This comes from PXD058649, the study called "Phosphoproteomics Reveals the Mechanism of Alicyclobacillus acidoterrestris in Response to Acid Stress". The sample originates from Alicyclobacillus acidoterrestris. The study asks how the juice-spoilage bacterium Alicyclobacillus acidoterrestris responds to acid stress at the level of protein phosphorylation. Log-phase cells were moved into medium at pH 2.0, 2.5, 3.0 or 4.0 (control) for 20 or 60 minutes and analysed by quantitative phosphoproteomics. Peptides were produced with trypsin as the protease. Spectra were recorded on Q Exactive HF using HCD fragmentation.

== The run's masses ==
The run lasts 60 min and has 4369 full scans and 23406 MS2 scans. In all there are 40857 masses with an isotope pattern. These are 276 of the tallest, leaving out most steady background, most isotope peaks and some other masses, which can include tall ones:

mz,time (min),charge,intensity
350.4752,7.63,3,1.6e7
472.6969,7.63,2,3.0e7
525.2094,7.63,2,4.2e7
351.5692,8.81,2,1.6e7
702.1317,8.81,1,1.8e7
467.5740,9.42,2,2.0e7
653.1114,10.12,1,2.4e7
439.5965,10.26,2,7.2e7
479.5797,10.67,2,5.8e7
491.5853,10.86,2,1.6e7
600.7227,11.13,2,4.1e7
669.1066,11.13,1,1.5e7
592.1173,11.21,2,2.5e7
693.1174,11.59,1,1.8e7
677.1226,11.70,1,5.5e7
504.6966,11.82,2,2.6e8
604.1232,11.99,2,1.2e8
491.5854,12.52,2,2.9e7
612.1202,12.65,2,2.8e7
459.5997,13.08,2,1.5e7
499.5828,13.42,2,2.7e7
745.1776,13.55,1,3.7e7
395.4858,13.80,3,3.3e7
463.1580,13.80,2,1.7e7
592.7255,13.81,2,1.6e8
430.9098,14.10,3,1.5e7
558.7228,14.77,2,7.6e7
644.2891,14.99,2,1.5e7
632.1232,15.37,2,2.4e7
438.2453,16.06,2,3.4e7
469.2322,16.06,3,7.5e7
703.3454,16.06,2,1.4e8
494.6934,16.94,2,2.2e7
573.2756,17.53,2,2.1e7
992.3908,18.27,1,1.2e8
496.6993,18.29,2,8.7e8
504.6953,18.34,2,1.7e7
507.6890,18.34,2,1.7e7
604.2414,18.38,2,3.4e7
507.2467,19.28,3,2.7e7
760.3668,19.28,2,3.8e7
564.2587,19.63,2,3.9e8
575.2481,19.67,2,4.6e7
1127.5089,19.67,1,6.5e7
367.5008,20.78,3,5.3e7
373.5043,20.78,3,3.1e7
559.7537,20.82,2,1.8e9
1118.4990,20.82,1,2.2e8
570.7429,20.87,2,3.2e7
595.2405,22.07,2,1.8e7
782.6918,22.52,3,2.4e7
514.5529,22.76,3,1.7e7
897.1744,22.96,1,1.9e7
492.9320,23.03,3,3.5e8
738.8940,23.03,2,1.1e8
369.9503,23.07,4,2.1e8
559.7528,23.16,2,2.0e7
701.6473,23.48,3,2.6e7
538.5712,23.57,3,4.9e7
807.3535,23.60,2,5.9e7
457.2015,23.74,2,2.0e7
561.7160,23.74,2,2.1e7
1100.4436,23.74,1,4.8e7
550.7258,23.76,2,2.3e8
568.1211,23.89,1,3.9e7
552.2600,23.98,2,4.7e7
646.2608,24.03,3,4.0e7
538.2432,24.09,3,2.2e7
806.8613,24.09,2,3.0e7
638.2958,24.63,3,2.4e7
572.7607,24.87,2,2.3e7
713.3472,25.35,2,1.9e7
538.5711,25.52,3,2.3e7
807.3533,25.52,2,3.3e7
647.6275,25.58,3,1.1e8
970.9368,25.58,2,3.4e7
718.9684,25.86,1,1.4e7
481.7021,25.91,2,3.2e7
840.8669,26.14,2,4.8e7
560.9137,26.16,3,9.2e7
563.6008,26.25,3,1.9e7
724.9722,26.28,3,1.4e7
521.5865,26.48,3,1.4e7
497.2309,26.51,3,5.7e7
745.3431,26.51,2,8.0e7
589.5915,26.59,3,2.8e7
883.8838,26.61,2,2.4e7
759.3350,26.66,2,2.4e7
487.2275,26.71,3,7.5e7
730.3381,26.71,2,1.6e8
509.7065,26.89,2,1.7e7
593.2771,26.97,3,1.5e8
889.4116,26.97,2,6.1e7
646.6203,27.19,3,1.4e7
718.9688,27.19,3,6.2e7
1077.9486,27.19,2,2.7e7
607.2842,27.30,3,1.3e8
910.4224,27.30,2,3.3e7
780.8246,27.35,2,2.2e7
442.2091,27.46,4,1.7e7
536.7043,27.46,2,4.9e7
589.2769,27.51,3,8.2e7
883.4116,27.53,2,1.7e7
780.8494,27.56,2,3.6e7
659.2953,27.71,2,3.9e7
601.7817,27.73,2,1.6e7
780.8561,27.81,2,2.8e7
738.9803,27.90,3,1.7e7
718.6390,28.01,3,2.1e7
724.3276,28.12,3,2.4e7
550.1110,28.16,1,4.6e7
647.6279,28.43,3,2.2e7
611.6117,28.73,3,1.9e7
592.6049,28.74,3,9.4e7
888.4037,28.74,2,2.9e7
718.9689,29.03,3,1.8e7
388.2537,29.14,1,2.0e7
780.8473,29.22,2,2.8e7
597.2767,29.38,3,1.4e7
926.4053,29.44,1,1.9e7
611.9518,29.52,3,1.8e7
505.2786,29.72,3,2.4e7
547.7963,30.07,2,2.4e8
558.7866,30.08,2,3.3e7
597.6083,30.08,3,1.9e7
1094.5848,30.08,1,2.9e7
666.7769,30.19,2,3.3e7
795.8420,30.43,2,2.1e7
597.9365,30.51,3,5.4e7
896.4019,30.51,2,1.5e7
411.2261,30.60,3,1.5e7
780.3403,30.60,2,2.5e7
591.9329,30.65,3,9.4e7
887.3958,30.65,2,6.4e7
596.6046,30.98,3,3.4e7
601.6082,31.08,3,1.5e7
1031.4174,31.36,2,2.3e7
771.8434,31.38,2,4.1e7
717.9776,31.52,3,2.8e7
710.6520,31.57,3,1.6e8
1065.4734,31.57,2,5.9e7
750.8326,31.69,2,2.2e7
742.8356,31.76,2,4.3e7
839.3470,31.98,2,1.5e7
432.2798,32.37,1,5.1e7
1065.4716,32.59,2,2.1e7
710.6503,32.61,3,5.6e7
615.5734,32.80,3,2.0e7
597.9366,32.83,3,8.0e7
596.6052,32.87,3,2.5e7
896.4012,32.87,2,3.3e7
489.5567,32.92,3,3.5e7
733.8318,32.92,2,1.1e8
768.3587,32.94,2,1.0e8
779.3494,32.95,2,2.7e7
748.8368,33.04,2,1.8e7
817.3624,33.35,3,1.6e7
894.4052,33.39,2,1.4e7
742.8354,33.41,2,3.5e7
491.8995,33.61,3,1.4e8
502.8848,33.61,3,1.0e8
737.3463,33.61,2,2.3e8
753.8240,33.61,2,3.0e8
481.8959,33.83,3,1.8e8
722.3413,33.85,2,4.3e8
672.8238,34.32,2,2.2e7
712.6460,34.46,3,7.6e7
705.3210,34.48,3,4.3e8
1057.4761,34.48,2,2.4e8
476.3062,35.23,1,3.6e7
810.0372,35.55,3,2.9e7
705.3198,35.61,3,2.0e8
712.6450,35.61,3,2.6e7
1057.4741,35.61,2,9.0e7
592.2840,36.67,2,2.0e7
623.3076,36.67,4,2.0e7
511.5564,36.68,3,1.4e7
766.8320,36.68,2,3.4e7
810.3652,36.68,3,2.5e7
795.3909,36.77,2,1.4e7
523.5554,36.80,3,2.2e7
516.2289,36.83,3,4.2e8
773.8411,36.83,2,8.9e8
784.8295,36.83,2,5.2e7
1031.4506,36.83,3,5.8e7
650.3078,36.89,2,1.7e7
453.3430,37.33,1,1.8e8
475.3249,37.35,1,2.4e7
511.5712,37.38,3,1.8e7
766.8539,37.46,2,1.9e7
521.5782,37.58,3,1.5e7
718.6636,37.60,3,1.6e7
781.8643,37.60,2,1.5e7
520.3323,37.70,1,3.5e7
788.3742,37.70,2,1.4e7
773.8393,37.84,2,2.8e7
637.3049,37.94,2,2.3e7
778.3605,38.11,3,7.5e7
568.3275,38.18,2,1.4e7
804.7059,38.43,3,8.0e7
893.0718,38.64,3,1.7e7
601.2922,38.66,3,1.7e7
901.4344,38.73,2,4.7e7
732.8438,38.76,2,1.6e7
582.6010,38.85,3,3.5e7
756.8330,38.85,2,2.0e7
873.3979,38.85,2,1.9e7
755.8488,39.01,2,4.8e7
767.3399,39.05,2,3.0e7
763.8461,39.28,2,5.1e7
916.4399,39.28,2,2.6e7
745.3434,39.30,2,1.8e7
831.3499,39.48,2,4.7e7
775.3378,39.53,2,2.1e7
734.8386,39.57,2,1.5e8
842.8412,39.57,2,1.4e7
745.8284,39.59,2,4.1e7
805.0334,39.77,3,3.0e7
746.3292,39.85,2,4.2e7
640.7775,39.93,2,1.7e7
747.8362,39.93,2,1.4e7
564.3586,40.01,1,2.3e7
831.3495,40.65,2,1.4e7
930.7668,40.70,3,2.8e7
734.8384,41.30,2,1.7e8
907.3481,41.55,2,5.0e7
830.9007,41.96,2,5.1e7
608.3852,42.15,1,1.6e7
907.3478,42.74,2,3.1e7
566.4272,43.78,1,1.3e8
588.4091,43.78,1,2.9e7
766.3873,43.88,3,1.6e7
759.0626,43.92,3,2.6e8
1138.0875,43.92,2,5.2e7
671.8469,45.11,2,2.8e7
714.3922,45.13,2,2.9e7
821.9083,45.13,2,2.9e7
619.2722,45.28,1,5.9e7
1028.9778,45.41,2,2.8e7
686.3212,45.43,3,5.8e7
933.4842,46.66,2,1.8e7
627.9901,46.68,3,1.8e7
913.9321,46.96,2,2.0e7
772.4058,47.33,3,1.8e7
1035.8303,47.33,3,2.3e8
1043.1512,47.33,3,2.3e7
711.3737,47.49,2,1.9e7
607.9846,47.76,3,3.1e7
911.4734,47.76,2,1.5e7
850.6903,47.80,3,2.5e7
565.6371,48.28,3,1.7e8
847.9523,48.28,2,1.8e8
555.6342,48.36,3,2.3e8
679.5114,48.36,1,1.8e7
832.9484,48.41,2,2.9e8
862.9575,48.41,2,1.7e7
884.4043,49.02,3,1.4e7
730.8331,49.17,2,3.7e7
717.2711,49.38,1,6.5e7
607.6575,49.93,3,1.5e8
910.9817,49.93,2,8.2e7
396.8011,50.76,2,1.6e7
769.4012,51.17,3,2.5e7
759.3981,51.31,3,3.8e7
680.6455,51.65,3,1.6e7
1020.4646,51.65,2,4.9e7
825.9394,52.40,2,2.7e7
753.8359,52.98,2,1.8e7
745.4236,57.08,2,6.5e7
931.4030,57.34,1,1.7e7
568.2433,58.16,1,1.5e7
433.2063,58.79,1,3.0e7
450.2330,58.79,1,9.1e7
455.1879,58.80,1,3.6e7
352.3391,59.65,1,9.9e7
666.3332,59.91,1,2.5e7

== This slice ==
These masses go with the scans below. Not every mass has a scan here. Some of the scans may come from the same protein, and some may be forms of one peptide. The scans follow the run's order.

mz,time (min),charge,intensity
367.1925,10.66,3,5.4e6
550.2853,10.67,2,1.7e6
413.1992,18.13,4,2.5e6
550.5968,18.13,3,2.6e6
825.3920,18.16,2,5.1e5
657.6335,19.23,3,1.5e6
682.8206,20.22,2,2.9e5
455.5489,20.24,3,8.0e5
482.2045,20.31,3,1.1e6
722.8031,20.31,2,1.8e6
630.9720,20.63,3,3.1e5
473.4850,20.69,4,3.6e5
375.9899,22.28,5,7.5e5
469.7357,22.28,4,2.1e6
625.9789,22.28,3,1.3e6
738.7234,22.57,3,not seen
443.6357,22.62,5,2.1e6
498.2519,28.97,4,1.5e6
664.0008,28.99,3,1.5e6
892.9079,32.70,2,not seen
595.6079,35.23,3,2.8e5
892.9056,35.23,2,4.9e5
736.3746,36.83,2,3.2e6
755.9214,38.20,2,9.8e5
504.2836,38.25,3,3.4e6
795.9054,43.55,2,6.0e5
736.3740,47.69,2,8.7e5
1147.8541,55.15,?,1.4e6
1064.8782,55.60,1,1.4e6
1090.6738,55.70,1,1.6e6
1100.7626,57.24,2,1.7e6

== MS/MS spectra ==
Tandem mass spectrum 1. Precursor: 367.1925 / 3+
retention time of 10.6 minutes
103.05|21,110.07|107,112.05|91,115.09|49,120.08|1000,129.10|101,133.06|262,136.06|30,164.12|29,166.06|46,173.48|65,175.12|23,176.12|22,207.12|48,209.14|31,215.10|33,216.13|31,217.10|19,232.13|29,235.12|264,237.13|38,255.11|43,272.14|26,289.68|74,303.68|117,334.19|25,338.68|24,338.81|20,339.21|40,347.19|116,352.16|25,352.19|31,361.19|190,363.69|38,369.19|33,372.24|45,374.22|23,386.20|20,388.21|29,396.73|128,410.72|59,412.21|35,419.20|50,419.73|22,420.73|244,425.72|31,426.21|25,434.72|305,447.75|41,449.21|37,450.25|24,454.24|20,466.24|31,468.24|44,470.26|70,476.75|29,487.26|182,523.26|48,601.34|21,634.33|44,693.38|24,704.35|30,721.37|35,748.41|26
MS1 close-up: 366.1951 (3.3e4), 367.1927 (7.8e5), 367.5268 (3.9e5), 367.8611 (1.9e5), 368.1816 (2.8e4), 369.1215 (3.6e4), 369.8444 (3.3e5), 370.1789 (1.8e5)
Call: FDRSKPHVN, 0.99
From: Elongation factor Tu (tuf, T0D867)
Assignments:
  133.06 y1
  232.13 y2
  369.19 y3
  466.24 y4
  476.75 y8^2+
  419.20 b3
  634.33 b5
  434.72 b7^2+
  215.10 y2-NH3
  352.16 y3-NH3
  449.21 y4-NH3
  410.72 y7-NH3^2+
  468.24 y8-NH3^2+
  425.72 b7-H2O^2+
  426.21 b7-NH3^2+
  361.19 p-H2O^3+
  207.12 internal-PH-CO
  209.14 internal-HV-CO
  216.13 internal-SK
  235.12 internal-PH
  237.13 internal-HV
  272.14 internal-DR
  334.19 internal-PHV
  372.24 internal-RSK
  450.25 internal-SKPH
  487.26 internal-DRSK
  110.07 H immonium
  120.08 F immonium

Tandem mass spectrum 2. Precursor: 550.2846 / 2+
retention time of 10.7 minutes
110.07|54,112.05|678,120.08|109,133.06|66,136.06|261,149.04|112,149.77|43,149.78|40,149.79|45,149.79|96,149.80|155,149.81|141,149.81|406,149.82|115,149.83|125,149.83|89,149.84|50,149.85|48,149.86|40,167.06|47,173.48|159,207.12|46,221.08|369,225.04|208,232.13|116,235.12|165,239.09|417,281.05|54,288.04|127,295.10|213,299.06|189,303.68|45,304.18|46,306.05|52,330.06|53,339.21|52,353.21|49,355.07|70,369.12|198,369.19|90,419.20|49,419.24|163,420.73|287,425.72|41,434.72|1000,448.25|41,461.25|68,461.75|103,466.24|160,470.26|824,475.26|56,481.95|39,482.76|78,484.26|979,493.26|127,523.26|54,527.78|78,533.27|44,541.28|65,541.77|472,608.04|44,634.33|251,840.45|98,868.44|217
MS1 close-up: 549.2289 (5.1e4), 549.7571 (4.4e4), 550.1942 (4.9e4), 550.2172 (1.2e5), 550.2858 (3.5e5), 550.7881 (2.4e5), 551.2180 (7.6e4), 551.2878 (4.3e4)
The same neutral mass as scan 1, at another charge and at about the same time. Shared peaks include scan 1's b3, b5, b7^2+, y1, y2, y3 and y4.
Call: FDRSKPHVN, 0.99
From: Elongation factor Tu (tuf, T0D867)
Assignments:
  133.06 y1
  232.13 y2
  369.19 y3
  466.24 y4
  419.24 y7^2+
  419.20 b3
  634.33 b5
  868.44 b7
  434.72 b7^2+
  484.26 b8^2+
  425.72 b7-H2O^2+
  475.26 b8-H2O^2+
  840.45 a7
  541.28 p-H2O^2+
  541.77 p-NH3^2+
  110.07 H immonium
  120.08 F immonium

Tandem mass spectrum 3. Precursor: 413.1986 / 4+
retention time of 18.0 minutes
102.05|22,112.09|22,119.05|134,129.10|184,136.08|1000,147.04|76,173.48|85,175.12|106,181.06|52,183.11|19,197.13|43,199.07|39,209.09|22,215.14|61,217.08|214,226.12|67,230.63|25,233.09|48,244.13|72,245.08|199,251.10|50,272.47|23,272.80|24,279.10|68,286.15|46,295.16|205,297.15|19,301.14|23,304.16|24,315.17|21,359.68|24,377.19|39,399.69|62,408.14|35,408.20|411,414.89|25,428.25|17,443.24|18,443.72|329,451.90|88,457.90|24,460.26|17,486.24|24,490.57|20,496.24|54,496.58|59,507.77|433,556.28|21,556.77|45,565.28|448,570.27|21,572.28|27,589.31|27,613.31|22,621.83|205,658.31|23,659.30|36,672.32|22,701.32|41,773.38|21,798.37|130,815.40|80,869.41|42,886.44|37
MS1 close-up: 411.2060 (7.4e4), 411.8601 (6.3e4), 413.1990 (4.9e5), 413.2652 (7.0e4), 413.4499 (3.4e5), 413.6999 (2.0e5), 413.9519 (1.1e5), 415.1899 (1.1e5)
Call: YDEIDKAPEERER, 0.99
From: Elongation factor Tu (tuf, T0D867)
Assignments:
  175.12 y1
  304.16 y2
  460.26 y3
  230.63 y3^2+
  589.31 y4
  295.16 y4^2+
  359.68 y5^2+
  815.40 y6
  408.20 y6^2+
  272.47 y6^3+
  886.44 y7
  443.72 y7^2+
  507.77 y8^2+
  565.28 y9^2+
  377.19 y9^3+
  621.83 y10^2+
  414.89 y10^3+
  457.90 y11^3+
  496.24 y12^3+
  279.10 b2
  408.14 b3
  286.15 y2-H2O
  443.24 y3-NH3
  572.28 y4-NH3
  701.32 y5-NH3
  798.37 y6-NH3
  399.69 y6-NH3^2+
  869.41 y7-NH3
  556.28 y9-H2O^2+
  556.77 y9-NH3^2+
  613.31 y10-NH3^2+
  251.10 a2
  217.08 internal-DE-CO
  244.13 internal-DK
  245.08 internal-DE
  315.17 internal-DKA
  428.25 internal-IDKA
  102.05 E immonium
  112.09 R-NH3 immonium
  136.08 Y immonium
  496.58 y12^3+ iso1

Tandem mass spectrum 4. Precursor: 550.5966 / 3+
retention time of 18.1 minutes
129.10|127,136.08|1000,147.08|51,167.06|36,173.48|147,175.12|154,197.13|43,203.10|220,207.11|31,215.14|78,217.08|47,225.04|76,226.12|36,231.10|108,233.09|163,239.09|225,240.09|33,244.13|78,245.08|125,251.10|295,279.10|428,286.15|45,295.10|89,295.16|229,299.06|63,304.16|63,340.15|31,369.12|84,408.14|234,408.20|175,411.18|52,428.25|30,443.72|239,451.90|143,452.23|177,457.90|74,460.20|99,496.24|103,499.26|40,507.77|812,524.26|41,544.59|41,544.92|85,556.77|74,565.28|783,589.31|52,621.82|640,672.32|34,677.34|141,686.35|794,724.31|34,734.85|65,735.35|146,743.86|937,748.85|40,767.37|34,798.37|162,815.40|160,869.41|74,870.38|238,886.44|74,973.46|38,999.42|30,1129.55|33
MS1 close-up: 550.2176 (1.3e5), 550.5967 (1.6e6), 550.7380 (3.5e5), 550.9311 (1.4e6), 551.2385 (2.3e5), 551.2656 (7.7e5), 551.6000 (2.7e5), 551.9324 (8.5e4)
The same neutral mass as scan 3, in a different charge state and at about the same time. Shared peaks include scan 3's y6^2+, y7, y7^2+, y8^2+, y9^2+, y10^2+, y11^3+ and y12^3+.
Call: YDEIDKAPEERER, 0.99
From: Elongation factor Tu (tuf, T0D867)
Assignments:
  175.12 y1
  304.16 y2
  589.31 y4
  295.16 y4^2+
  815.40 y6
  408.20 y6^2+
  886.44 y7
  443.72 y7^2+
  507.77 y8^2+
  1129.55 y9
  565.28 y9^2+
  621.82 y10^2+
  686.35 y11^2+
  457.90 y11^3+
  743.86 y12^2+
  496.24 y12^3+
  279.10 b2
  408.14 b3
  286.15 y2-H2O
  798.37 y6-NH3
  869.41 y7-NH3
  499.26 y8-NH3^2+
  556.77 y9-NH3^2+
  677.34 y11-H2O^2+
  734.85 y12-H2O^2+
  735.35 y12-NH3^2+
  251.10 a2
  544.59 p-H2O^3+
  544.92 p-NH3^3+
  217.08 internal-DE-CO
  244.13 internal-DK
  245.08 internal-DE
  428.25 internal-IDKA
  136.08 Y immonium

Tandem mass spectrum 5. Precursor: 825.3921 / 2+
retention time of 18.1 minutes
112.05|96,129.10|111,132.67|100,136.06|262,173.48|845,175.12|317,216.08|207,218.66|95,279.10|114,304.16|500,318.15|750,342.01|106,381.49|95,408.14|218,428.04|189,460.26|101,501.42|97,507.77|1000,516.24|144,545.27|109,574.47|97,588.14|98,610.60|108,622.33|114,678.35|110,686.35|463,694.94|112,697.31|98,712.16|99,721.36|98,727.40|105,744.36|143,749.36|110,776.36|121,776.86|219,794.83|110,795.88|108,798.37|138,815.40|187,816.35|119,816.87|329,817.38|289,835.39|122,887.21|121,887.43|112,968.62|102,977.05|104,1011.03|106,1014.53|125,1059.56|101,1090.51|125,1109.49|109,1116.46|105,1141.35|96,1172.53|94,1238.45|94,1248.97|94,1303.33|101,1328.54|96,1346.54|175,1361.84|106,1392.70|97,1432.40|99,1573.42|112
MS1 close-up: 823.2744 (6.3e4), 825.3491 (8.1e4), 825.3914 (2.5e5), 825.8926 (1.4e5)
The same neutral mass as scan 4, at another charge and at about the same time. Shared peaks include that scan's b2, b3, y1, y2, y6, y8^2+ and y11^2+.
Call: YDEIDKAPEERER, 0.99
From: Elongation factor Tu (tuf, T0D867)
Assignments:
  175.12 y1
  304.16 y2
  460.26 y3
  815.40 y6
  1014.53 y8
  507.77 y8^2+
  686.35 y11^2+
  279.10 b2
  408.14 b3
  835.39 b7
  798.37 y6-NH3

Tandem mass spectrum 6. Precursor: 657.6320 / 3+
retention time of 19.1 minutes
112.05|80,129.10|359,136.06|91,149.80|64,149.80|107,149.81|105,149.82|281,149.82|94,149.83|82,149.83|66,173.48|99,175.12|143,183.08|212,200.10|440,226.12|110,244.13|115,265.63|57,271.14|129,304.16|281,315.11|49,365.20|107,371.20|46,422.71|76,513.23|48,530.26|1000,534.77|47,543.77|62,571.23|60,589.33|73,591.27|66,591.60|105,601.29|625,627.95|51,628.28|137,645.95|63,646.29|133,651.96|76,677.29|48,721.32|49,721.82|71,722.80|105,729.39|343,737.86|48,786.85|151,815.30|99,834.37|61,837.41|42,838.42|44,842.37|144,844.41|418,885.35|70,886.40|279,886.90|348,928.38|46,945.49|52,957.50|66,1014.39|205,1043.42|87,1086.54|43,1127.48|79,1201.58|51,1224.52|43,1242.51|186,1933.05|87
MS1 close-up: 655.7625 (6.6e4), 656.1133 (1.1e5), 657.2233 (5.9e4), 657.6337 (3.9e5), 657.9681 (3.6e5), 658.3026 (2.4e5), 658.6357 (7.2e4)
Call: AQAQKY(+79.97)DEIDKAPEER, 0.99
From: Elongation factor Tu (tuf, T0D867)
Assignments:
  175.12 y1
  304.16 y2
  530.26 y4
  265.63 y4^2+
  601.29 y5
  729.39 y6
  365.20 y6^2+
  844.41 y7
  422.71 y7^2+
  957.50 y8
  1086.54 y9
  543.77 y9^2+
  1201.58 y10
  722.80 y11^2+
  786.85 y12^2+
  886.40 y14^2+
  591.27 y14^3+
  200.10 b2
  271.14 b3
  885.35 b7
  1014.39 b8
  1127.48 b9
  1242.51 b10
  721.32 b12^2+
  834.37 b14^2+
  513.23 y4-NH3
  534.77 y9-H2O^2+
  842.37 y13-NH3^2+
  183.08 b2-NH3
  677.29 b11-NH3^2+
  651.96 p-NH3^3+
  244.13 internal-DK
  571.23 internal-AQKY(+79.97)
  591.60 y14^3+ iso1
  721.82 b12^2+ iso1
  886.90 y14^2+ iso1

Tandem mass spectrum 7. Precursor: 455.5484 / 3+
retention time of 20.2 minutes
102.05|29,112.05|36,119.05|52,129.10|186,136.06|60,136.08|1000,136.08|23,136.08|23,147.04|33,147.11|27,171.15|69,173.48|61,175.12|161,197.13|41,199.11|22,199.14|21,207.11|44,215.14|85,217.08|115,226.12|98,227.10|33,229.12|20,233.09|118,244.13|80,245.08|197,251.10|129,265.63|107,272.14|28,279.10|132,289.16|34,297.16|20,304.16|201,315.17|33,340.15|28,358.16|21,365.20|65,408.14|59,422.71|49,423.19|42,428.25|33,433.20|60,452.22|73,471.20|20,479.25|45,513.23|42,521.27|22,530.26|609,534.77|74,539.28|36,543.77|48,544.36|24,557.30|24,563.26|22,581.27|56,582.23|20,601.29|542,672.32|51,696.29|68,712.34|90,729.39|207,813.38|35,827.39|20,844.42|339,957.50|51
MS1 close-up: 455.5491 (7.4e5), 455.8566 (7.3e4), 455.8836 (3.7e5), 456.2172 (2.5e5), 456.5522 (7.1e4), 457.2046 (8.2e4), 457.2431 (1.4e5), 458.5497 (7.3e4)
Against scan 3, this peptide measures about 285.14 Da lighter. Shared peaks include that scan's b2, b3, y1 and y2. Shifted by that mass, divided by the ion's charge: that scan's y6 to 530.26 (y4 here), y6^2+ to 265.63 (y4^2+ here), y7 to 601.29 (y5 here), y8^2+ to 365.20 (y6^2+ here), y9^2+ to 422.71 (y7^2+ here).
Call: YDEIDKAPEER, 0.99
From: Elongation factor Tu (tuf, T0D867)
Assignments:
  175.12 y1
  304.16 y2
  433.20 y3
  530.26 y4
  265.63 y4^2+
  601.29 y5
  729.39 y6
  365.20 y6^2+
  844.42 y7
  422.71 y7^2+
  957.50 y8
  479.25 y8^2+
  543.77 y9^2+
  279.10 b2
  408.14 b3
  513.23 y4-NH3
  827.39 y7-NH3
  534.77 y9-H2O^2+
  251.10 a2
  199.11 internal-PE-CO
  217.08 internal-DE-CO
  227.10 internal-PE
  229.12 internal-ID
  244.13 internal-DK
  245.08 internal-DE
  315.17 internal-DKA
  340.15 internal-DEI-H2O
  358.16 internal-DEI
  428.25 internal-IDKA
  102.05 E immonium
  136.08 Y immonium

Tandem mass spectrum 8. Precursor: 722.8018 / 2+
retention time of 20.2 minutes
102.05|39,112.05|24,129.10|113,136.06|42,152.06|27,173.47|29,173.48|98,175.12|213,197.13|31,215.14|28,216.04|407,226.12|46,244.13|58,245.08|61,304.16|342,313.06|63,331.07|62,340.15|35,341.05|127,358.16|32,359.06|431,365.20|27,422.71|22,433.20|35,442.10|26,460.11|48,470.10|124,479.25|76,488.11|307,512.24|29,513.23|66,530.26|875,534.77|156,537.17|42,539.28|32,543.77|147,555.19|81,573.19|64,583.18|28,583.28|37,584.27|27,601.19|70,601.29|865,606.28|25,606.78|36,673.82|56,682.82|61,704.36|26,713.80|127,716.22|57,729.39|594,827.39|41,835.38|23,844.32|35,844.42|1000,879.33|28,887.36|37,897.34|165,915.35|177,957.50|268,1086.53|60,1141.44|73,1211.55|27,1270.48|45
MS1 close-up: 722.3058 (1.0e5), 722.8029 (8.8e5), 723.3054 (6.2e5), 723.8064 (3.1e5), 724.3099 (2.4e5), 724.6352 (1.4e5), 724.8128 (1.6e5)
Against scan 7, the neutral mass is about 79.97 Da heavier. The peaks in common include that scan's y5, y6, y6^2+, y7, y7^2+, y8, y8^2+ and y9^2+. Shifted by that mass: scan 7's b2 to 359.06, b3 to 488.11.
Call: Y(+79.97)DEIDKAPEER, 0.99
From: Elongation factor Tu (tuf, T0D867)
Assignments:
  175.12 y1
  304.16 y2
  433.20 y3
  530.26 y4
  601.29 y5
  729.39 y6
  365.20 y6^2+
  844.42 y7
  422.71 y7^2+
  957.50 y8
  479.25 y8^2+
  1086.53 y9
  543.77 y9^2+
  359.06 b2
  488.11 b3
  601.19 b4
  716.22 b5
  844.32 b6
  915.35 b7
  1141.44 b9
  1270.48 b10
  512.24 y4-H2O
  513.23 y4-NH3
  583.28 y5-H2O
  584.27 y5-NH3
  827.39 y7-NH3
  534.77 y9-H2O^2+
  341.05 b2-H2O
  470.10 b3-H2O
  583.18 b4-H2O
  897.34 b7-H2O
  216.04 a1
  331.07 a2
  460.11 a3
  573.19 a4
  887.36 a7
  673.82 p-H3PO4^2+
  713.80 p-H2O^2+
  244.13 internal-DK
  245.08 internal-DE
  340.15 internal-DEI-H2O
  358.16 internal-DEI
  102.05 E immonium

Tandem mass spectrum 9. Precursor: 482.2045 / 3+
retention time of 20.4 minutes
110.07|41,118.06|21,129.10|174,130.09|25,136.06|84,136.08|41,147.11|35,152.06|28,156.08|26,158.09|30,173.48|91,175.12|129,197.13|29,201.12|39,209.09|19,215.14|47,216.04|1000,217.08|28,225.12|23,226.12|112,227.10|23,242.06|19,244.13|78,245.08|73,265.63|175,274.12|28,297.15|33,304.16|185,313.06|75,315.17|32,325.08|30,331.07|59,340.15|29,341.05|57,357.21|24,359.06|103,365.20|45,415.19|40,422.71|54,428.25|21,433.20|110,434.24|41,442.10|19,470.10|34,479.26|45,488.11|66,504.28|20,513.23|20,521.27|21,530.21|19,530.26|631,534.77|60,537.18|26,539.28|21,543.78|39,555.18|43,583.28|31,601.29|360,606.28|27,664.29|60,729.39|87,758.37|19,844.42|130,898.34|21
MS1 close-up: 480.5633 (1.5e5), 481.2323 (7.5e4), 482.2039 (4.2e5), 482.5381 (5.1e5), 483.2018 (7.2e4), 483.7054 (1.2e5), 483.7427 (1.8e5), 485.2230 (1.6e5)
Same neutral mass as scan 8, in a different charge state and at about the same time. Shared peaks include that scan's y4, y5, y6, y6^2+, y7, y7^2+, y8^2+ and y9^2+.
Call: Y(+79.97)DEIDKAPEER, 0.99
From: Elongation factor Tu (tuf, T0D867)
Assignments:
  175.12 y1
  304.16 y2
  433.20 y3
  530.26 y4
  265.63 y4^2+
  601.29 y5
  729.39 y6
  365.20 y6^2+
  844.42 y7
  422.71 y7^2+
  479.26 y8^2+
  543.78 y9^2+
  359.06 b2
  488.11 b3
  158.09 y1-NH3
  415.19 y3-H2O
  513.23 y4-NH3
  583.28 y5-H2O
  534.77 y9-H2O^2+
  341.05 b2-H2O
  470.10 b3-H2O
  216.04 a1
  331.07 a2
  209.09 internal-PE-H2O
  217.08 internal-DE-CO
  227.10 internal-PE
  244.13 internal-DK
  245.08 internal-DE
  315.17 internal-DKA
  357.21 internal-IDK
  428.25 internal-IDKA
  136.08 Y immonium

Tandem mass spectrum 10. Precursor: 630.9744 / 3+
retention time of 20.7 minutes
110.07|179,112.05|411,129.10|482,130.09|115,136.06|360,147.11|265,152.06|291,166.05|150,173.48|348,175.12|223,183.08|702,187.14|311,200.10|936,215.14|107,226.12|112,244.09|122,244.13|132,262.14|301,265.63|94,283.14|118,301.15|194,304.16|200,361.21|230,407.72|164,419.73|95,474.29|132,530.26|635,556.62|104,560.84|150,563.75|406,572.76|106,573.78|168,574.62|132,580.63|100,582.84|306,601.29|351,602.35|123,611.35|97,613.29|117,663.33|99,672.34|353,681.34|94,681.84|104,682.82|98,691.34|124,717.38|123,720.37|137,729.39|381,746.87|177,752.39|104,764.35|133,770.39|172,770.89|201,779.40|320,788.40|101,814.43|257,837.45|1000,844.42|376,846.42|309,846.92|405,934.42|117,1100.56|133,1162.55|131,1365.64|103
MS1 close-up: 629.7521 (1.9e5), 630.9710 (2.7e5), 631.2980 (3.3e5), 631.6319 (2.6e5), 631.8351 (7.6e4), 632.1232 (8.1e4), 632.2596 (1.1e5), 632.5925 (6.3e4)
Relative to scan 6, the neutral mass is about 79.97 Da lighter. Recurring here: scan 6's b2, y1, y2, y4, y4^2+, y5, y6 and y7. Shifted by that mass, divided by the ion's charge: that scan's b8 to 934.42, b12^2+ to 681.34, y11^2+ to 682.82, y12^2+ to 746.87, y14^2+ to 846.42.
Call: AQAQKYDEIDKAPEER, 0.90
From: Elongation factor Tu (tuf, T0D867)
Assignments:
  175.12 y1
  304.16 y2
  530.26 y4
  265.63 y4^2+
  601.29 y5
  301.15 y5^2+
  729.39 y6
  844.42 y7
  682.82 y11^2+
  746.87 y12^2+
  846.42 y14^2+
  200.10 b2
  934.42 b8
  681.34 b12^2+
  183.08 b2-NH3
  681.84 b12^2+ iso1
  846.92 y14^2+ iso1

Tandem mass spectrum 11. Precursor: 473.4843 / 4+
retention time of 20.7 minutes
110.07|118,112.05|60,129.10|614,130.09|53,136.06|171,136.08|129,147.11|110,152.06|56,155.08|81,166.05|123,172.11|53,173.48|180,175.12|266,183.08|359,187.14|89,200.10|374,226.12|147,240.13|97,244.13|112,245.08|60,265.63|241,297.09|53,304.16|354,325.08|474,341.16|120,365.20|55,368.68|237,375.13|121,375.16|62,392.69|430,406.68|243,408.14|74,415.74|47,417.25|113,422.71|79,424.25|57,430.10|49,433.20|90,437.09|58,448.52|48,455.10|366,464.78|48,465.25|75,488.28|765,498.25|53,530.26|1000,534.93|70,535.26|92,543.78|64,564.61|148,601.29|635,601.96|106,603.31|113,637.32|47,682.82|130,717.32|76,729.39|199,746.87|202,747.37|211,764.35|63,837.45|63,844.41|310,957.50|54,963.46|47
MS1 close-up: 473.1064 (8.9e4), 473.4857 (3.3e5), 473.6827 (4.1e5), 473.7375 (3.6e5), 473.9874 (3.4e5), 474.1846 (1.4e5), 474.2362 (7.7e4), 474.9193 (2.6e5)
Same neutral mass as scan 10, at another charge and at about the same time. The peaks in common include that scan's y2, y4, y4^2+, y5, y6, y7, y11^2+ and y12^2+.
Call: AQAQKYDEIDKAPEER, 0.99
From: Elongation factor Tu (tuf, T0D867)
Assignments:
  175.12 y1
  304.16 y2
  433.20 y3
  530.26 y4
  265.63 y4^2+
  601.29 y5
  729.39 y6
  365.20 y6^2+
  844.41 y7
  422.71 y7^2+
  957.50 y8
  543.78 y9^2+
  682.82 y11^2+
  746.87 y12^2+
  498.25 y12^3+
  564.61 y14^3+
  200.10 b2
  535.26 y9-NH3^2+
  183.08 b2-NH3
  172.11 a2
  244.13 internal-DK
  245.08 internal-DE
  408.14 internal-YDE
  136.08 Y immonium
  747.37 y12^2+ iso1

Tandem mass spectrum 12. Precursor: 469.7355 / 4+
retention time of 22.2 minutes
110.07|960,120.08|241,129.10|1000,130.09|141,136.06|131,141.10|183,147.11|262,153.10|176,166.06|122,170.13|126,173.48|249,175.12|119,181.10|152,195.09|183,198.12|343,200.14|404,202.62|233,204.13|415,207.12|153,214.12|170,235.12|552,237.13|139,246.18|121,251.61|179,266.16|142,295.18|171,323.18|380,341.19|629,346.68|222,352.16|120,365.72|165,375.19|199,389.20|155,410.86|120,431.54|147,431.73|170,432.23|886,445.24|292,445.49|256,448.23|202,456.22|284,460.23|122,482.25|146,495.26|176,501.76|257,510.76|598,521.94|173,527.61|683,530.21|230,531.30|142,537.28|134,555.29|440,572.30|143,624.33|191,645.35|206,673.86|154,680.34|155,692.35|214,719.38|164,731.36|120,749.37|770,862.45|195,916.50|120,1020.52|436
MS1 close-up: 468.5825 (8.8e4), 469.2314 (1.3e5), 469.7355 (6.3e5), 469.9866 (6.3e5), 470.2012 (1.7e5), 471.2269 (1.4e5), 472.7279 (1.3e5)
Call: S(+79.97)KPHVNIGTIGHVDHGK, 0.99
From: Elongation factor Tu (tuf, T0D867)
Assignments:
  147.11 y1
  204.13 y2
  341.19 y3
  456.22 y4
  555.29 y5
  692.35 y6
  346.68 y6^2+
  749.37 y7
  375.19 y7^2+
  862.45 y8
  431.73 y8^2+
  482.25 y9^2+
  1020.52 y10
  510.76 y10^2+
  624.33 y12^2+
  673.86 y13^2+
  495.26 y14^3+
  527.61 y15^3+
  530.21 b4
  129.10 y1-H2O
  130.09 y1-NH3
  537.28 y5-H2O
  731.36 y7-H2O
  501.76 y10-H2O^2+
  198.12 b2-H3PO4
  295.18 b3-H3PO4
  432.23 b4-H3PO4
  531.30 b5-H3PO4
  266.16 b5-H3PO4^2+
  645.35 b6-H3PO4
  323.18 b6-H3PO4^2+
  916.50 b9-H3PO4
  719.38 b14-H3PO4^2+
  445.24 p-H3PO4^4+
  195.09 internal-GH
  207.12 internal-PH-CO
  214.12 internal-VN
  235.12 internal-PH
  237.13 internal-HV
  352.16 internal-HVD
  448.23 internal-PHVN
  110.07 H immonium
  445.49 p-H3PO4^4+ iso1

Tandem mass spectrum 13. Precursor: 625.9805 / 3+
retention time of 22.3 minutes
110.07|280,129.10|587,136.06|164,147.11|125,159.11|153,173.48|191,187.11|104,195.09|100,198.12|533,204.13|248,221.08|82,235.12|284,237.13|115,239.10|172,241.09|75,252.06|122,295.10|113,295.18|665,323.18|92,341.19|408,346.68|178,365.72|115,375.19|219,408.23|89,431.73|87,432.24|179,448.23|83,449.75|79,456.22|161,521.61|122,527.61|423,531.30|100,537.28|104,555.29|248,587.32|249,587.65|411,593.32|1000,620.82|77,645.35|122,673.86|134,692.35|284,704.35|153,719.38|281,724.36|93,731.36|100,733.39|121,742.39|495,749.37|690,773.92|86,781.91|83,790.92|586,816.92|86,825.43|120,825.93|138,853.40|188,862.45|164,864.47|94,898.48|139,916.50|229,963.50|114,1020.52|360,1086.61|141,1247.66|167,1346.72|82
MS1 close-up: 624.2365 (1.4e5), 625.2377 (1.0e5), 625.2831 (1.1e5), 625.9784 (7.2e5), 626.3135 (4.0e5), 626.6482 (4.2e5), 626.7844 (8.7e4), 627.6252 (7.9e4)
Same neutral mass as scan 12, in a different charge state and at about the same time. Shared peaks include that scan's y6^2+, y7, y7^2+, y8, y8^2+, y10, y13^2+ and y15^3+.
Call: S(+79.97)KPHVNIGTIGHVDHGK, 0.99
From: Elongation factor Tu (tuf, T0D867)
Assignments:
  147.11 y1
  204.13 y2
  341.19 y3
  456.22 y4
  555.29 y5
  692.35 y6
  346.68 y6^2+
  749.37 y7
  375.19 y7^2+
  862.45 y8
  431.73 y8^2+
  963.50 y9
  1020.52 y10
  1247.66 y12
  1346.72 y13
  673.86 y13^2+
  742.39 y14^2+
  790.92 y15^2+
  527.61 y15^3+
  129.10 y1-H2O
  187.11 y2-NH3
  537.28 y5-H2O
  731.36 y7-H2O
  733.39 y14-H2O^2+
  781.91 y15-H2O^2+
  198.12 b2-H3PO4
  295.18 b3-H3PO4
  432.24 b4-H3PO4
  531.30 b5-H3PO4
  645.35 b6-H3PO4
  323.18 b6-H3PO4^2+
  408.23 b8-H3PO4^2+
  916.50 b9-H3PO4
  1086.61 b11-H3PO4
  719.38 b14-H3PO4^2+
  593.32 p-H3PO4^3+
  195.09 internal-GH
  235.12 internal-PH
  237.13 internal-HV
  448.23 internal-PHVN
  110.07 H immonium

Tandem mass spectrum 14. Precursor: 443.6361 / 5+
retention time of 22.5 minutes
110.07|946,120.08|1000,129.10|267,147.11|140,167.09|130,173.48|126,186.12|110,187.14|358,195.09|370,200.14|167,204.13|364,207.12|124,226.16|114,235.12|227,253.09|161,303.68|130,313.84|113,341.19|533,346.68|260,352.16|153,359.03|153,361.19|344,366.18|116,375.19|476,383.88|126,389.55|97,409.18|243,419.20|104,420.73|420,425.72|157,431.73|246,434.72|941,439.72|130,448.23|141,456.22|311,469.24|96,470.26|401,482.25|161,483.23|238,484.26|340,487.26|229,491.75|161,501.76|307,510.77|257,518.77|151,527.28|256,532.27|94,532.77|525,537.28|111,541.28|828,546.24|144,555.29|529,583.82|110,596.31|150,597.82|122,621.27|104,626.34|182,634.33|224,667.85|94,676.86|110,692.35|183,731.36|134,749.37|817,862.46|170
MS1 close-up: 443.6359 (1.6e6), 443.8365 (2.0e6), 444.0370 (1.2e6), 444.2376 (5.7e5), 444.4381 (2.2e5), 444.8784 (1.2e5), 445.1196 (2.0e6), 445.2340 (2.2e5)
Against scan 1, the neutral mass is about 1114.59 Da heavier. Recurring here: scan 1's b3, b5 and b7^2+.
Call: FDRSKPHVNIGTIGHVDHGK, 0.99
From: Elongation factor Tu (tuf, T0D867)
Assignments:
  147.11 y1
  204.13 y2
  341.19 y3
  456.22 y4
  555.29 y5
  692.35 y6
  346.68 y6^2+
  749.37 y7
  375.19 y7^2+
  862.46 y8
  431.73 y8^2+
  482.25 y9^2+
  510.77 y10^2+
  419.20 b3
  634.33 b5
  434.72 b7^2+
  484.26 b8^2+
  541.28 b9^2+
  361.19 b9^3+
  597.82 b10^2+
  626.34 b11^2+
  676.86 b12^2+
  129.10 y1-H2O
  186.12 y2-H2O
  537.28 y5-H2O
  731.36 y7-H2O
  366.18 y7-H2O^2+
  501.76 y10-H2O^2+
  425.72 b7-H2O^2+
  532.27 b9-H2O^2+
  532.77 b9-NH3^2+
  667.85 b12-H2O^2+
  167.09 internal-GH-CO
  195.09 internal-GH
  207.12 internal-PH-CO
  226.16 internal-KP
  235.12 internal-PH
  253.09 internal-DH
  352.16 internal-HVD
  409.18 internal-GHVD
  448.23 internal-PHVN
  487.26 internal-DRSK
  110.07 H immonium
  120.08 F immonium

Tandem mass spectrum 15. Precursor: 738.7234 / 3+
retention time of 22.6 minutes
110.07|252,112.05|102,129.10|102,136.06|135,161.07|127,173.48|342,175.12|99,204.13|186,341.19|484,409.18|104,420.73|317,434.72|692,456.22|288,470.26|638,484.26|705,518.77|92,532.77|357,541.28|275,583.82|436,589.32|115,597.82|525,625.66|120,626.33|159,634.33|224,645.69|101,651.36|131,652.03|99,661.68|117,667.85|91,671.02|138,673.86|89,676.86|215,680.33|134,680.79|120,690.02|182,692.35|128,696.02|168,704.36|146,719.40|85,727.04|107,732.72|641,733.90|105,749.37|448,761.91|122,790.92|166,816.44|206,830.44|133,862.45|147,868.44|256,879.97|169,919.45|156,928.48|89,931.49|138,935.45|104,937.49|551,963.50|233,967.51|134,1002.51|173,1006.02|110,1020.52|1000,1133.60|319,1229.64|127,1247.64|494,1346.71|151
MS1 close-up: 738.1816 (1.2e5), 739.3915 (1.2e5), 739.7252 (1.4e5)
The same neutral mass as scan 14, in a different charge state and at about the same time. Shared peaks include that scan's b11^2+, b12^2+, y2, y3, y4, y6, y7 and y8.
Call: FDRSKPHVNIGTIGHVDHGK, 0.99
From: Elongation factor Tu (tuf, T0D867)
Assignments:
  204.13 y2
  341.19 y3
  456.22 y4
  692.35 y6
  749.37 y7
  862.45 y8
  963.50 y9
  1020.52 y10
  1133.60 y11
  1247.64 y12
  1346.71 y13
  673.86 y13^2+
  790.92 y15^2+
  651.36 y18^3+
  634.33 b5
  868.44 b7
  434.72 b7^2+
  967.51 b8
  484.26 b8^2+
  541.28 b9^2+
  597.82 b10^2+
  626.33 b11^2+
  676.86 b12^2+
  761.91 b14^2+
  830.44 b15^2+
  879.97 b16^2+
  937.49 b17^2+
  1006.02 b18^2+
  129.10 y1-H2O
  1002.51 y10-H2O
  1229.64 y12-H2O
  532.77 b9-NH3^2+
  667.85 b12-H2O^2+
  928.48 b17-H2O^2+
  732.72 p-H2O^3+
  409.18 internal-GHVD
  110.07 H immonium

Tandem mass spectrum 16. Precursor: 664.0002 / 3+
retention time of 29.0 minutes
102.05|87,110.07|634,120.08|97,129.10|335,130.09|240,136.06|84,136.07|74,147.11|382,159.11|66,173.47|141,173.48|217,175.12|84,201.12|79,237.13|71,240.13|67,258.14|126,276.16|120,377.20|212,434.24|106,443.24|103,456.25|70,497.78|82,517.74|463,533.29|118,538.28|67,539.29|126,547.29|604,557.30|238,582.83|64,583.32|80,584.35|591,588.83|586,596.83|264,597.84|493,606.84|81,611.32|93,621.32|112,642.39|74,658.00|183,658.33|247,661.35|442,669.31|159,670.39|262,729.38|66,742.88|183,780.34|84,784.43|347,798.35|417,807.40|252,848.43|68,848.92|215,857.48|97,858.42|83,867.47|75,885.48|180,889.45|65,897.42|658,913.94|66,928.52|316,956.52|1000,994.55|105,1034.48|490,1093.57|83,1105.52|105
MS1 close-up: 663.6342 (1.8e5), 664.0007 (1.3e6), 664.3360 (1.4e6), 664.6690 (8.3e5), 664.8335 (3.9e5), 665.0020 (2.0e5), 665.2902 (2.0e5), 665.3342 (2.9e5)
Call: ERGITINTAHVEYETEK, 0.99
From: Elongation factor Tu (tuf, T0D867)
Assignments:
  147.11 y1
  276.16 y2
  377.20 y3
  669.31 y5
  798.35 y6
  897.42 y7
  1034.48 y8
  517.74 y8^2+
  1105.52 y9
  456.25 b4
  557.30 b5
  670.39 b6
  784.43 b7
  885.48 b8
  443.24 b8^2+
  956.52 b9
  1093.57 b10
  547.29 b10^2+
  596.83 b11^2+
  661.35 b12^2+
  742.88 b13^2+
  807.40 b14^2+
  129.10 y1-H2O
  130.09 y1-NH3
  258.14 y2-H2O
  780.34 y6-H2O
  539.29 b5-H2O
  867.47 b8-H2O
  434.24 b8-H2O^2+
  538.28 b10-H2O^2+
  848.92 b15-H2O^2+
  913.94 b16-NH3^2+
  102.05 a1
  642.39 a6
  857.48 a8
  928.52 a9
  658.00 p-H2O^3+
  237.13 internal-HV
  110.07 H immonium
  136.07 Y immonium
  658.33 p-H2O^3+ iso1

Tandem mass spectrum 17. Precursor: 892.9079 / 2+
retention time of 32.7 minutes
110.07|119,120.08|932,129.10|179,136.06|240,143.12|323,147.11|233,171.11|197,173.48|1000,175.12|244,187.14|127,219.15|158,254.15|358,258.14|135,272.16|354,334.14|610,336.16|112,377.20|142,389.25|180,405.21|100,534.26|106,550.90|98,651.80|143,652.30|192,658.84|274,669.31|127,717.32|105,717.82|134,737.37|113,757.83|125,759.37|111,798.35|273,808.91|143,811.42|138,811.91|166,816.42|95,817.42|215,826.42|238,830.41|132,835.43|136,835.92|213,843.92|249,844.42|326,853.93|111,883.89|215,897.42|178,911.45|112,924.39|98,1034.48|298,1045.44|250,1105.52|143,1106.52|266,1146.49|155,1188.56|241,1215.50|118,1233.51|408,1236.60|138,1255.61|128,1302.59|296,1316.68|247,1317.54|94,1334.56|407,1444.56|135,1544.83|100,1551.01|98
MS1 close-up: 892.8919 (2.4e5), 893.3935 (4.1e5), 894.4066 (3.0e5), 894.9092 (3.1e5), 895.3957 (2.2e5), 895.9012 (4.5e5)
Compared with scan 16, the neutral mass is about 205.18 Da lighter. Recurring here: scan 16's y1, y3, y5, y6, y7, y8 and y9.
Call: GITINT(+79.97)AHVEYETEK, 0.99
From: Elongation factor Tu (tuf, T0D867)
Assignments:
  147.11 y1
  377.20 y3
  669.31 y5
  798.35 y6
  897.42 y7
  1034.48 y8
  1105.52 y9
  171.11 b2
  272.16 b3
  129.10 y1-H2O
  258.14 y2-H2O
  1188.56 y10-H3PO4
  1302.59 y11-H3PO4
  651.80 y11-H3PO4^2+
  254.15 b3-H2O
  143.12 a2
  843.92 p-H3PO4^2+
  110.07 H immonium
  652.30 y11-H3PO4^2+ iso1
  844.42 p-H3PO4^2+ iso1

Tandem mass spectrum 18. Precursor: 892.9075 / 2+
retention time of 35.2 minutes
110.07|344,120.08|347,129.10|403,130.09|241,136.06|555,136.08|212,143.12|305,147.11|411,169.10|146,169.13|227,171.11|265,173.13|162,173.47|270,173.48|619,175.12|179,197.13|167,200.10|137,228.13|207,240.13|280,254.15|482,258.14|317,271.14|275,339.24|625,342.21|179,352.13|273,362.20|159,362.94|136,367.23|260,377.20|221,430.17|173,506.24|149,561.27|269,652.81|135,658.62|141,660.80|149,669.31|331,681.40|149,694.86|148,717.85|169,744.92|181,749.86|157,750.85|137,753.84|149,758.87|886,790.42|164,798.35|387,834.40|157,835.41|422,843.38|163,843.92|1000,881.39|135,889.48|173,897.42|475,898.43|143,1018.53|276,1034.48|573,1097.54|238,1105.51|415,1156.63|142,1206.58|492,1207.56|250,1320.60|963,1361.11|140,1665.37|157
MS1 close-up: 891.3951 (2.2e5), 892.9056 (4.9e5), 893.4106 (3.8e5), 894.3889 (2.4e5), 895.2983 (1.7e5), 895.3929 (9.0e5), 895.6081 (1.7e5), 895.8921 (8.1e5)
The same precursor as scan 17, but 3 min later. A modification may sit on another residue here, which would move the fragments between the two sites. Shared peaks include scan 17's b2, y1, y3, y5, y6, y7, y8 and y9.
Call: GIT(+79.97)INTAHVEYETEK, 0.99
From: Elongation factor Tu (tuf, T0D867)
Assignments:
  147.11 y1
  377.20 y3
  506.24 y4
  669.31 y5
  798.35 y6
  897.42 y7
  1034.48 y8
  1105.51 y9
  1320.60 y11
  660.80 y11^2+
  171.11 b2
  352.13 b3
  129.10 y1-H2O
  130.09 y1-NH3
  258.14 y2-H2O
  758.87 y13-H3PO4^2+
  254.15 b3-H3PO4
  367.23 b4-H3PO4
  790.42 b8-H3PO4
  889.48 b9-H3PO4
  1018.53 b10-H3PO4
  143.12 a2
  843.92 p-H3PO4^2+
  228.13 internal-IN
  110.07 H immonium
  136.08 Y immonium

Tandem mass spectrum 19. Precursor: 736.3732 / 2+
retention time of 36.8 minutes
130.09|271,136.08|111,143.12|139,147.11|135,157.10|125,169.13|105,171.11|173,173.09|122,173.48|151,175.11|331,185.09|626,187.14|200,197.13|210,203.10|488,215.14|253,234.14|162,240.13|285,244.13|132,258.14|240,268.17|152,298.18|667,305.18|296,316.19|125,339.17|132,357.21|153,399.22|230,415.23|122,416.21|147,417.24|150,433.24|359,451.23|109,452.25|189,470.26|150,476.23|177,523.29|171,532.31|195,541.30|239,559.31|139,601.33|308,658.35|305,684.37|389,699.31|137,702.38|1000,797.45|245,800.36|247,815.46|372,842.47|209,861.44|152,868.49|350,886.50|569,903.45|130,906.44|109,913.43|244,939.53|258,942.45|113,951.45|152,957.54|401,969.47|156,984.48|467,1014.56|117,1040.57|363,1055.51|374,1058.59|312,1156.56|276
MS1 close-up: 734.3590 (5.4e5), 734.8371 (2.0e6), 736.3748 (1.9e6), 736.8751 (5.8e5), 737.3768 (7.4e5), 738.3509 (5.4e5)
Call: TTLTAAITS(+79.97)VQASK, 0.98
From: Elongation factor Tu (tuf, T0D867)
Assignments:
  147.11 y1
  234.14 y2
  305.18 y3
  433.24 y4
  532.31 y5
  699.31 y6
  800.36 y7
  984.48 y9
  1055.51 y10
  1156.56 y11
  203.10 b2
  316.19 b3
  417.24 b4
  559.31 b6
  130.09 y1-NH3
  415.23 y4-H2O
  416.21 y4-NH3
  601.33 y6-H3PO4
  702.38 y7-H3PO4
  815.46 y8-H3PO4
  886.50 y9-H3PO4
  957.54 y10-H3PO4
  1058.59 y11-H3PO4
  185.09 b2-H2O
  298.18 b3-H2O
  399.22 b4-H2O
  470.26 b5-H2O
  541.30 b6-H2O
  175.11 a2
  173.09 internal-TA
  187.14 internal-TL-CO
  197.13 internal-TL-H2O
  215.14 internal-TL
  244.13 internal-TAA
  357.21 internal-LTAA

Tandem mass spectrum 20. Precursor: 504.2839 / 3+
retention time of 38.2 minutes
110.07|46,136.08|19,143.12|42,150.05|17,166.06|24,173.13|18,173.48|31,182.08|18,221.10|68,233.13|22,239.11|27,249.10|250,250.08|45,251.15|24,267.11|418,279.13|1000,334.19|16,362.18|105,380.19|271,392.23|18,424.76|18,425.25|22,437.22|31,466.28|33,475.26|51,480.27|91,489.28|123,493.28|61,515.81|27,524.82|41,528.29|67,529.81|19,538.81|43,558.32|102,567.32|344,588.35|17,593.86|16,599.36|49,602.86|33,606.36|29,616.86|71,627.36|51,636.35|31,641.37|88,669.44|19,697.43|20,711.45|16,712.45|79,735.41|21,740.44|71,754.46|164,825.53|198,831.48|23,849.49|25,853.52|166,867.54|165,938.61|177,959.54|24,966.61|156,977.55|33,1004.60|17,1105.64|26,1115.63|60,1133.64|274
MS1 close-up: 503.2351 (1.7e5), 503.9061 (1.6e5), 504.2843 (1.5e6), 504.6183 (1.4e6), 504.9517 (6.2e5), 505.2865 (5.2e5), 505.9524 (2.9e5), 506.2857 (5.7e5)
Call: EHILLSRQVGVPY, 0.99
From: Elongation factor Tu (tuf, T0D867)
Assignments:
  182.08 y1
  279.13 y2
  267.11 b2
  380.19 b3
  493.28 b4
  606.36 b5
  849.49 b7
  425.25 b7^2+
  977.55 b8
  489.28 b8^2+
  538.81 b9^2+
  1133.64 b10
  567.32 b10^2+
  616.86 b11^2+
  249.10 b2-H2O
  362.18 b3-H2O
  475.26 b4-H2O
  588.35 b5-H2O
  831.48 b7-H2O
  959.54 b8-H2O
  480.27 b8-H2O^2+
  529.81 b9-H2O^2+
  1115.63 b10-H2O
  558.32 b10-H2O^2+
  239.11 a2
  1105.64 a10
  251.15 internal-HI
  110.07 H immonium
  136.08 Y immonium

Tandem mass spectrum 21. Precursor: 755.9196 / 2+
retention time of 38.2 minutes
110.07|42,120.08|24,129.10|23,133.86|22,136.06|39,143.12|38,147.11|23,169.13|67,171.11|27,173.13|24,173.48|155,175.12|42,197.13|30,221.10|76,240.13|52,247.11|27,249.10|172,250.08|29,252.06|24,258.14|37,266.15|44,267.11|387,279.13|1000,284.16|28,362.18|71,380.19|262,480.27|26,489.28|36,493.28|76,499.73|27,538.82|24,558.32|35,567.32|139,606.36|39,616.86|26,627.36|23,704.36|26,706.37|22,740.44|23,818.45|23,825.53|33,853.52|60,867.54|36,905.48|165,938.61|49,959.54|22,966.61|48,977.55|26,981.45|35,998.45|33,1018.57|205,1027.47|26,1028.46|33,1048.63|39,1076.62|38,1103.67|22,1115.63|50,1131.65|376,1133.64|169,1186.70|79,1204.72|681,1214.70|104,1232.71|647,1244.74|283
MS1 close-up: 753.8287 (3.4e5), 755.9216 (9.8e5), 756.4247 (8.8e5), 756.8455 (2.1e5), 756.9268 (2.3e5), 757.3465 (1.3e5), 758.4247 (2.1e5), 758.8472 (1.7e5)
Same neutral mass as scan 20, in a different charge state and at about the same time. Recurring here: scan 20's b5, b8, b8^2+, b9^2+, b10, b10^2+, b11^2+ and y2.
Call: EHILLSRQVGVPY, 0.99
From: Elongation factor Tu (tuf, T0D867)
Assignments:
  279.13 y2
  818.45 y7
  905.48 y8
  1018.57 y9
  1131.65 y10
  1244.74 y11
  267.11 b2
  380.19 b3
  493.28 b4
  606.36 b5
  977.55 b8
  489.28 b8^2+
  1076.62 b9
  538.82 b9^2+
  1133.64 b10
  567.32 b10^2+
  1232.71 b11
  616.86 b11^2+
  249.10 b2-H2O
  362.18 b3-H2O
  959.54 b8-H2O
  480.27 b8-H2O^2+
  1115.63 b10-H2O
  558.32 b10-H2O^2+
  1214.70 b11-H2O
  1048.63 a9
  1204.72 a11
  169.13 internal-VP-CO
  197.13 internal-VP
  110.07 H immonium

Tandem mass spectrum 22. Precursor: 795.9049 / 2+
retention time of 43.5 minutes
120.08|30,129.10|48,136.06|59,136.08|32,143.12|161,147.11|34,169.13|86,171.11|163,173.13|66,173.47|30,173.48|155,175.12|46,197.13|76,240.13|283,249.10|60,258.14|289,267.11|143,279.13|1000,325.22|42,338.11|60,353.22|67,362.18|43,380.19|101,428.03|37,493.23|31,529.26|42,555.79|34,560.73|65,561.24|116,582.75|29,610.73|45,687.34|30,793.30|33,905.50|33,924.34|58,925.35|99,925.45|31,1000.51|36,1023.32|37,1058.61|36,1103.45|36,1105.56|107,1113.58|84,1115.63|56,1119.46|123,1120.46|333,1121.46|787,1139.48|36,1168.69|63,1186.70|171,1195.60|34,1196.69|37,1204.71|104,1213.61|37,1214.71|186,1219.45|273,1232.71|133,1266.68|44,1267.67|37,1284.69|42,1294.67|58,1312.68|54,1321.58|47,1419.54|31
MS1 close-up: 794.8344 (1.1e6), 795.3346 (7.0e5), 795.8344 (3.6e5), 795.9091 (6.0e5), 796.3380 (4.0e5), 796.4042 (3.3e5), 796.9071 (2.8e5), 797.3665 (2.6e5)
Against scan 20, this peptide measures about 79.97 Da heavier. Recurring here: that scan's b2, b3 and y2. Moved by the same mass, divided by the ion's charge: that scan's b8^2+ to 529.26, b10 to 1213.61.
Call: EHILLS(+79.97)RQVGVPY, 0.99
From: Elongation factor Tu (tuf, T0D867)
Assignments:
  279.13 y2
  493.23 y8^2+
  267.11 b2
  380.19 b3
  529.26 b8^2+
  1213.61 b10
  1312.68 b11
  249.10 b2-H2O
  362.18 b3-H2O
  1058.61 b9-H3PO4
  1115.63 b10-H3PO4
  1195.60 b10-H2O
  1214.71 b11-H3PO4
  1294.67 b11-H2O
  1284.69 a11
  353.22 internal-VGVP
  136.08 Y immonium

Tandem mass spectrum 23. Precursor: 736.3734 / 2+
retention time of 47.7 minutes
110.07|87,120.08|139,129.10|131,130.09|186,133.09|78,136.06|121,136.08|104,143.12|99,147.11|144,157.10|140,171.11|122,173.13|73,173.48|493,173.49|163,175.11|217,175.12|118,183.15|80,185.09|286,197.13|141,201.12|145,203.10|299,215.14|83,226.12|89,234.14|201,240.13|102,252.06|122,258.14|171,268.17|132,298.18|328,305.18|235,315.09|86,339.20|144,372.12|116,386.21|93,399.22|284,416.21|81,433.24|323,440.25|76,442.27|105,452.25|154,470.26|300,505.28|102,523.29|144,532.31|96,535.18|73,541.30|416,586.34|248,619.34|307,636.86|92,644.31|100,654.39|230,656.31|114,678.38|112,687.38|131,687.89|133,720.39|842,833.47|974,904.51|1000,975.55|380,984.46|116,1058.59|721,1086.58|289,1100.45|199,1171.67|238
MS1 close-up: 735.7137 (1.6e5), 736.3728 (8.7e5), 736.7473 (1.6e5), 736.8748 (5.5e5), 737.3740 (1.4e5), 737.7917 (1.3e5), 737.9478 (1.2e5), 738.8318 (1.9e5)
The same precursor as scan 19, but 11 min later. A modification may sit on another residue here, which would move the fragments between the two sites. The peaks in common include scan 19's b2, y1, y2, y3, y4 and y5.
Call: TTLT(+79.97)AAITSVQASK, 0.99
From: Elongation factor Tu (tuf, T0D867)
Assignments:
  147.11 y1
  234.14 y2
  305.18 y3
  433.24 y4
  532.31 y5
  619.34 y6
  720.39 y7
  833.47 y8
  904.51 y9
  975.55 y10
  203.10 b2
  129.10 y1-H2O
  130.09 y1-NH3
  416.21 y4-NH3
  1058.59 y11-H3PO4
  1171.67 y12-H3PO4
  586.34 y12-H3PO4^2+
  636.86 y13-H3PO4^2+
  185.09 b2-H2O
  298.18 b3-H2O
  399.22 b4-H3PO4
  470.26 b5-H3PO4
  541.30 b6-H3PO4
  175.11 a2
  687.38 p-H3PO4^2+
  197.13 internal-TL-H2O
  215.14 internal-TL
  687.89 p-H3PO4^2+ iso1

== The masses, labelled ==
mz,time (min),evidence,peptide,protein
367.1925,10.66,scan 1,FDRSKPHVN,tuf
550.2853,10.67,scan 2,FDRSKPHVN,tuf
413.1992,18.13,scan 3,YDEIDKAPEERER,tuf
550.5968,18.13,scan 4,YDEIDKAPEERER,tuf
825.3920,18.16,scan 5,YDEIDKAPEERER,tuf
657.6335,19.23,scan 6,AQAQKY(+79.97)DEIDKAPEER,tuf
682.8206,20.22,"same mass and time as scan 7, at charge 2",YDEIDKAPEER,tuf
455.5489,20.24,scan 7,YDEIDKAPEER,tuf
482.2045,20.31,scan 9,Y(+79.97)DEIDKAPEER,tuf
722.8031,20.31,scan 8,Y(+79.97)DEIDKAPEER,tuf
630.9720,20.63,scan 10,AQAQKYDEIDKAPEER,tuf
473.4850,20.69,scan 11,AQAQKYDEIDKAPEER,tuf
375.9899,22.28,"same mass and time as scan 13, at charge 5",S(+79.97)KPHVNIGTIGHVDHGK,tuf
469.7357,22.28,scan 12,S(+79.97)KPHVNIGTIGHVDHGK,tuf
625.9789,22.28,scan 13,S(+79.97)KPHVNIGTIGHVDHGK,tuf
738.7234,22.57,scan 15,FDRSKPHVNIGTIGHVDHGK,tuf
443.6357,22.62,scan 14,FDRSKPHVNIGTIGHVDHGK,tuf
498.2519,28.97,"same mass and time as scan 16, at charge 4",ERGITINTAHVEYETEK,tuf
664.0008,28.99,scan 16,ERGITINTAHVEYETEK,tuf
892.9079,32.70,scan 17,GITINT(+79.97)AHVEYETEK,tuf
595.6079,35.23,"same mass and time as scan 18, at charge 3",GIT(+79.97)INTAHVEYETEK,tuf
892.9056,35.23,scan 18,GIT(+79.97)INTAHVEYETEK,tuf
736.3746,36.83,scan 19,TTLTAAITS(+79.97)VQASK,tuf
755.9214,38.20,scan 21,EHILLSRQVGVPY,tuf
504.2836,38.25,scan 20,EHILLSRQVGVPY,tuf
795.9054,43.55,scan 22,EHILLS(+79.97)RQVGVPY,tuf
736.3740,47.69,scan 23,TTLT(+79.97)AAITSVQASK,tuf
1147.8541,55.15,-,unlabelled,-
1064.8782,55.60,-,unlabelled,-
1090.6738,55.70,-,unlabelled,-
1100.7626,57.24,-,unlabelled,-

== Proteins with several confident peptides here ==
- Scans 1, 2, 3, 4, 5, 6, 7, 8, 9, 10, 11, 12, 13, 14, 15, 16, 17, 18, 19, 20, 21, 22 and 23: 10 peptides of Elongation factor Tu (tuf, T0D867). These scans cover residues 6-39, 42-74 and 118-130 of its 395 residues.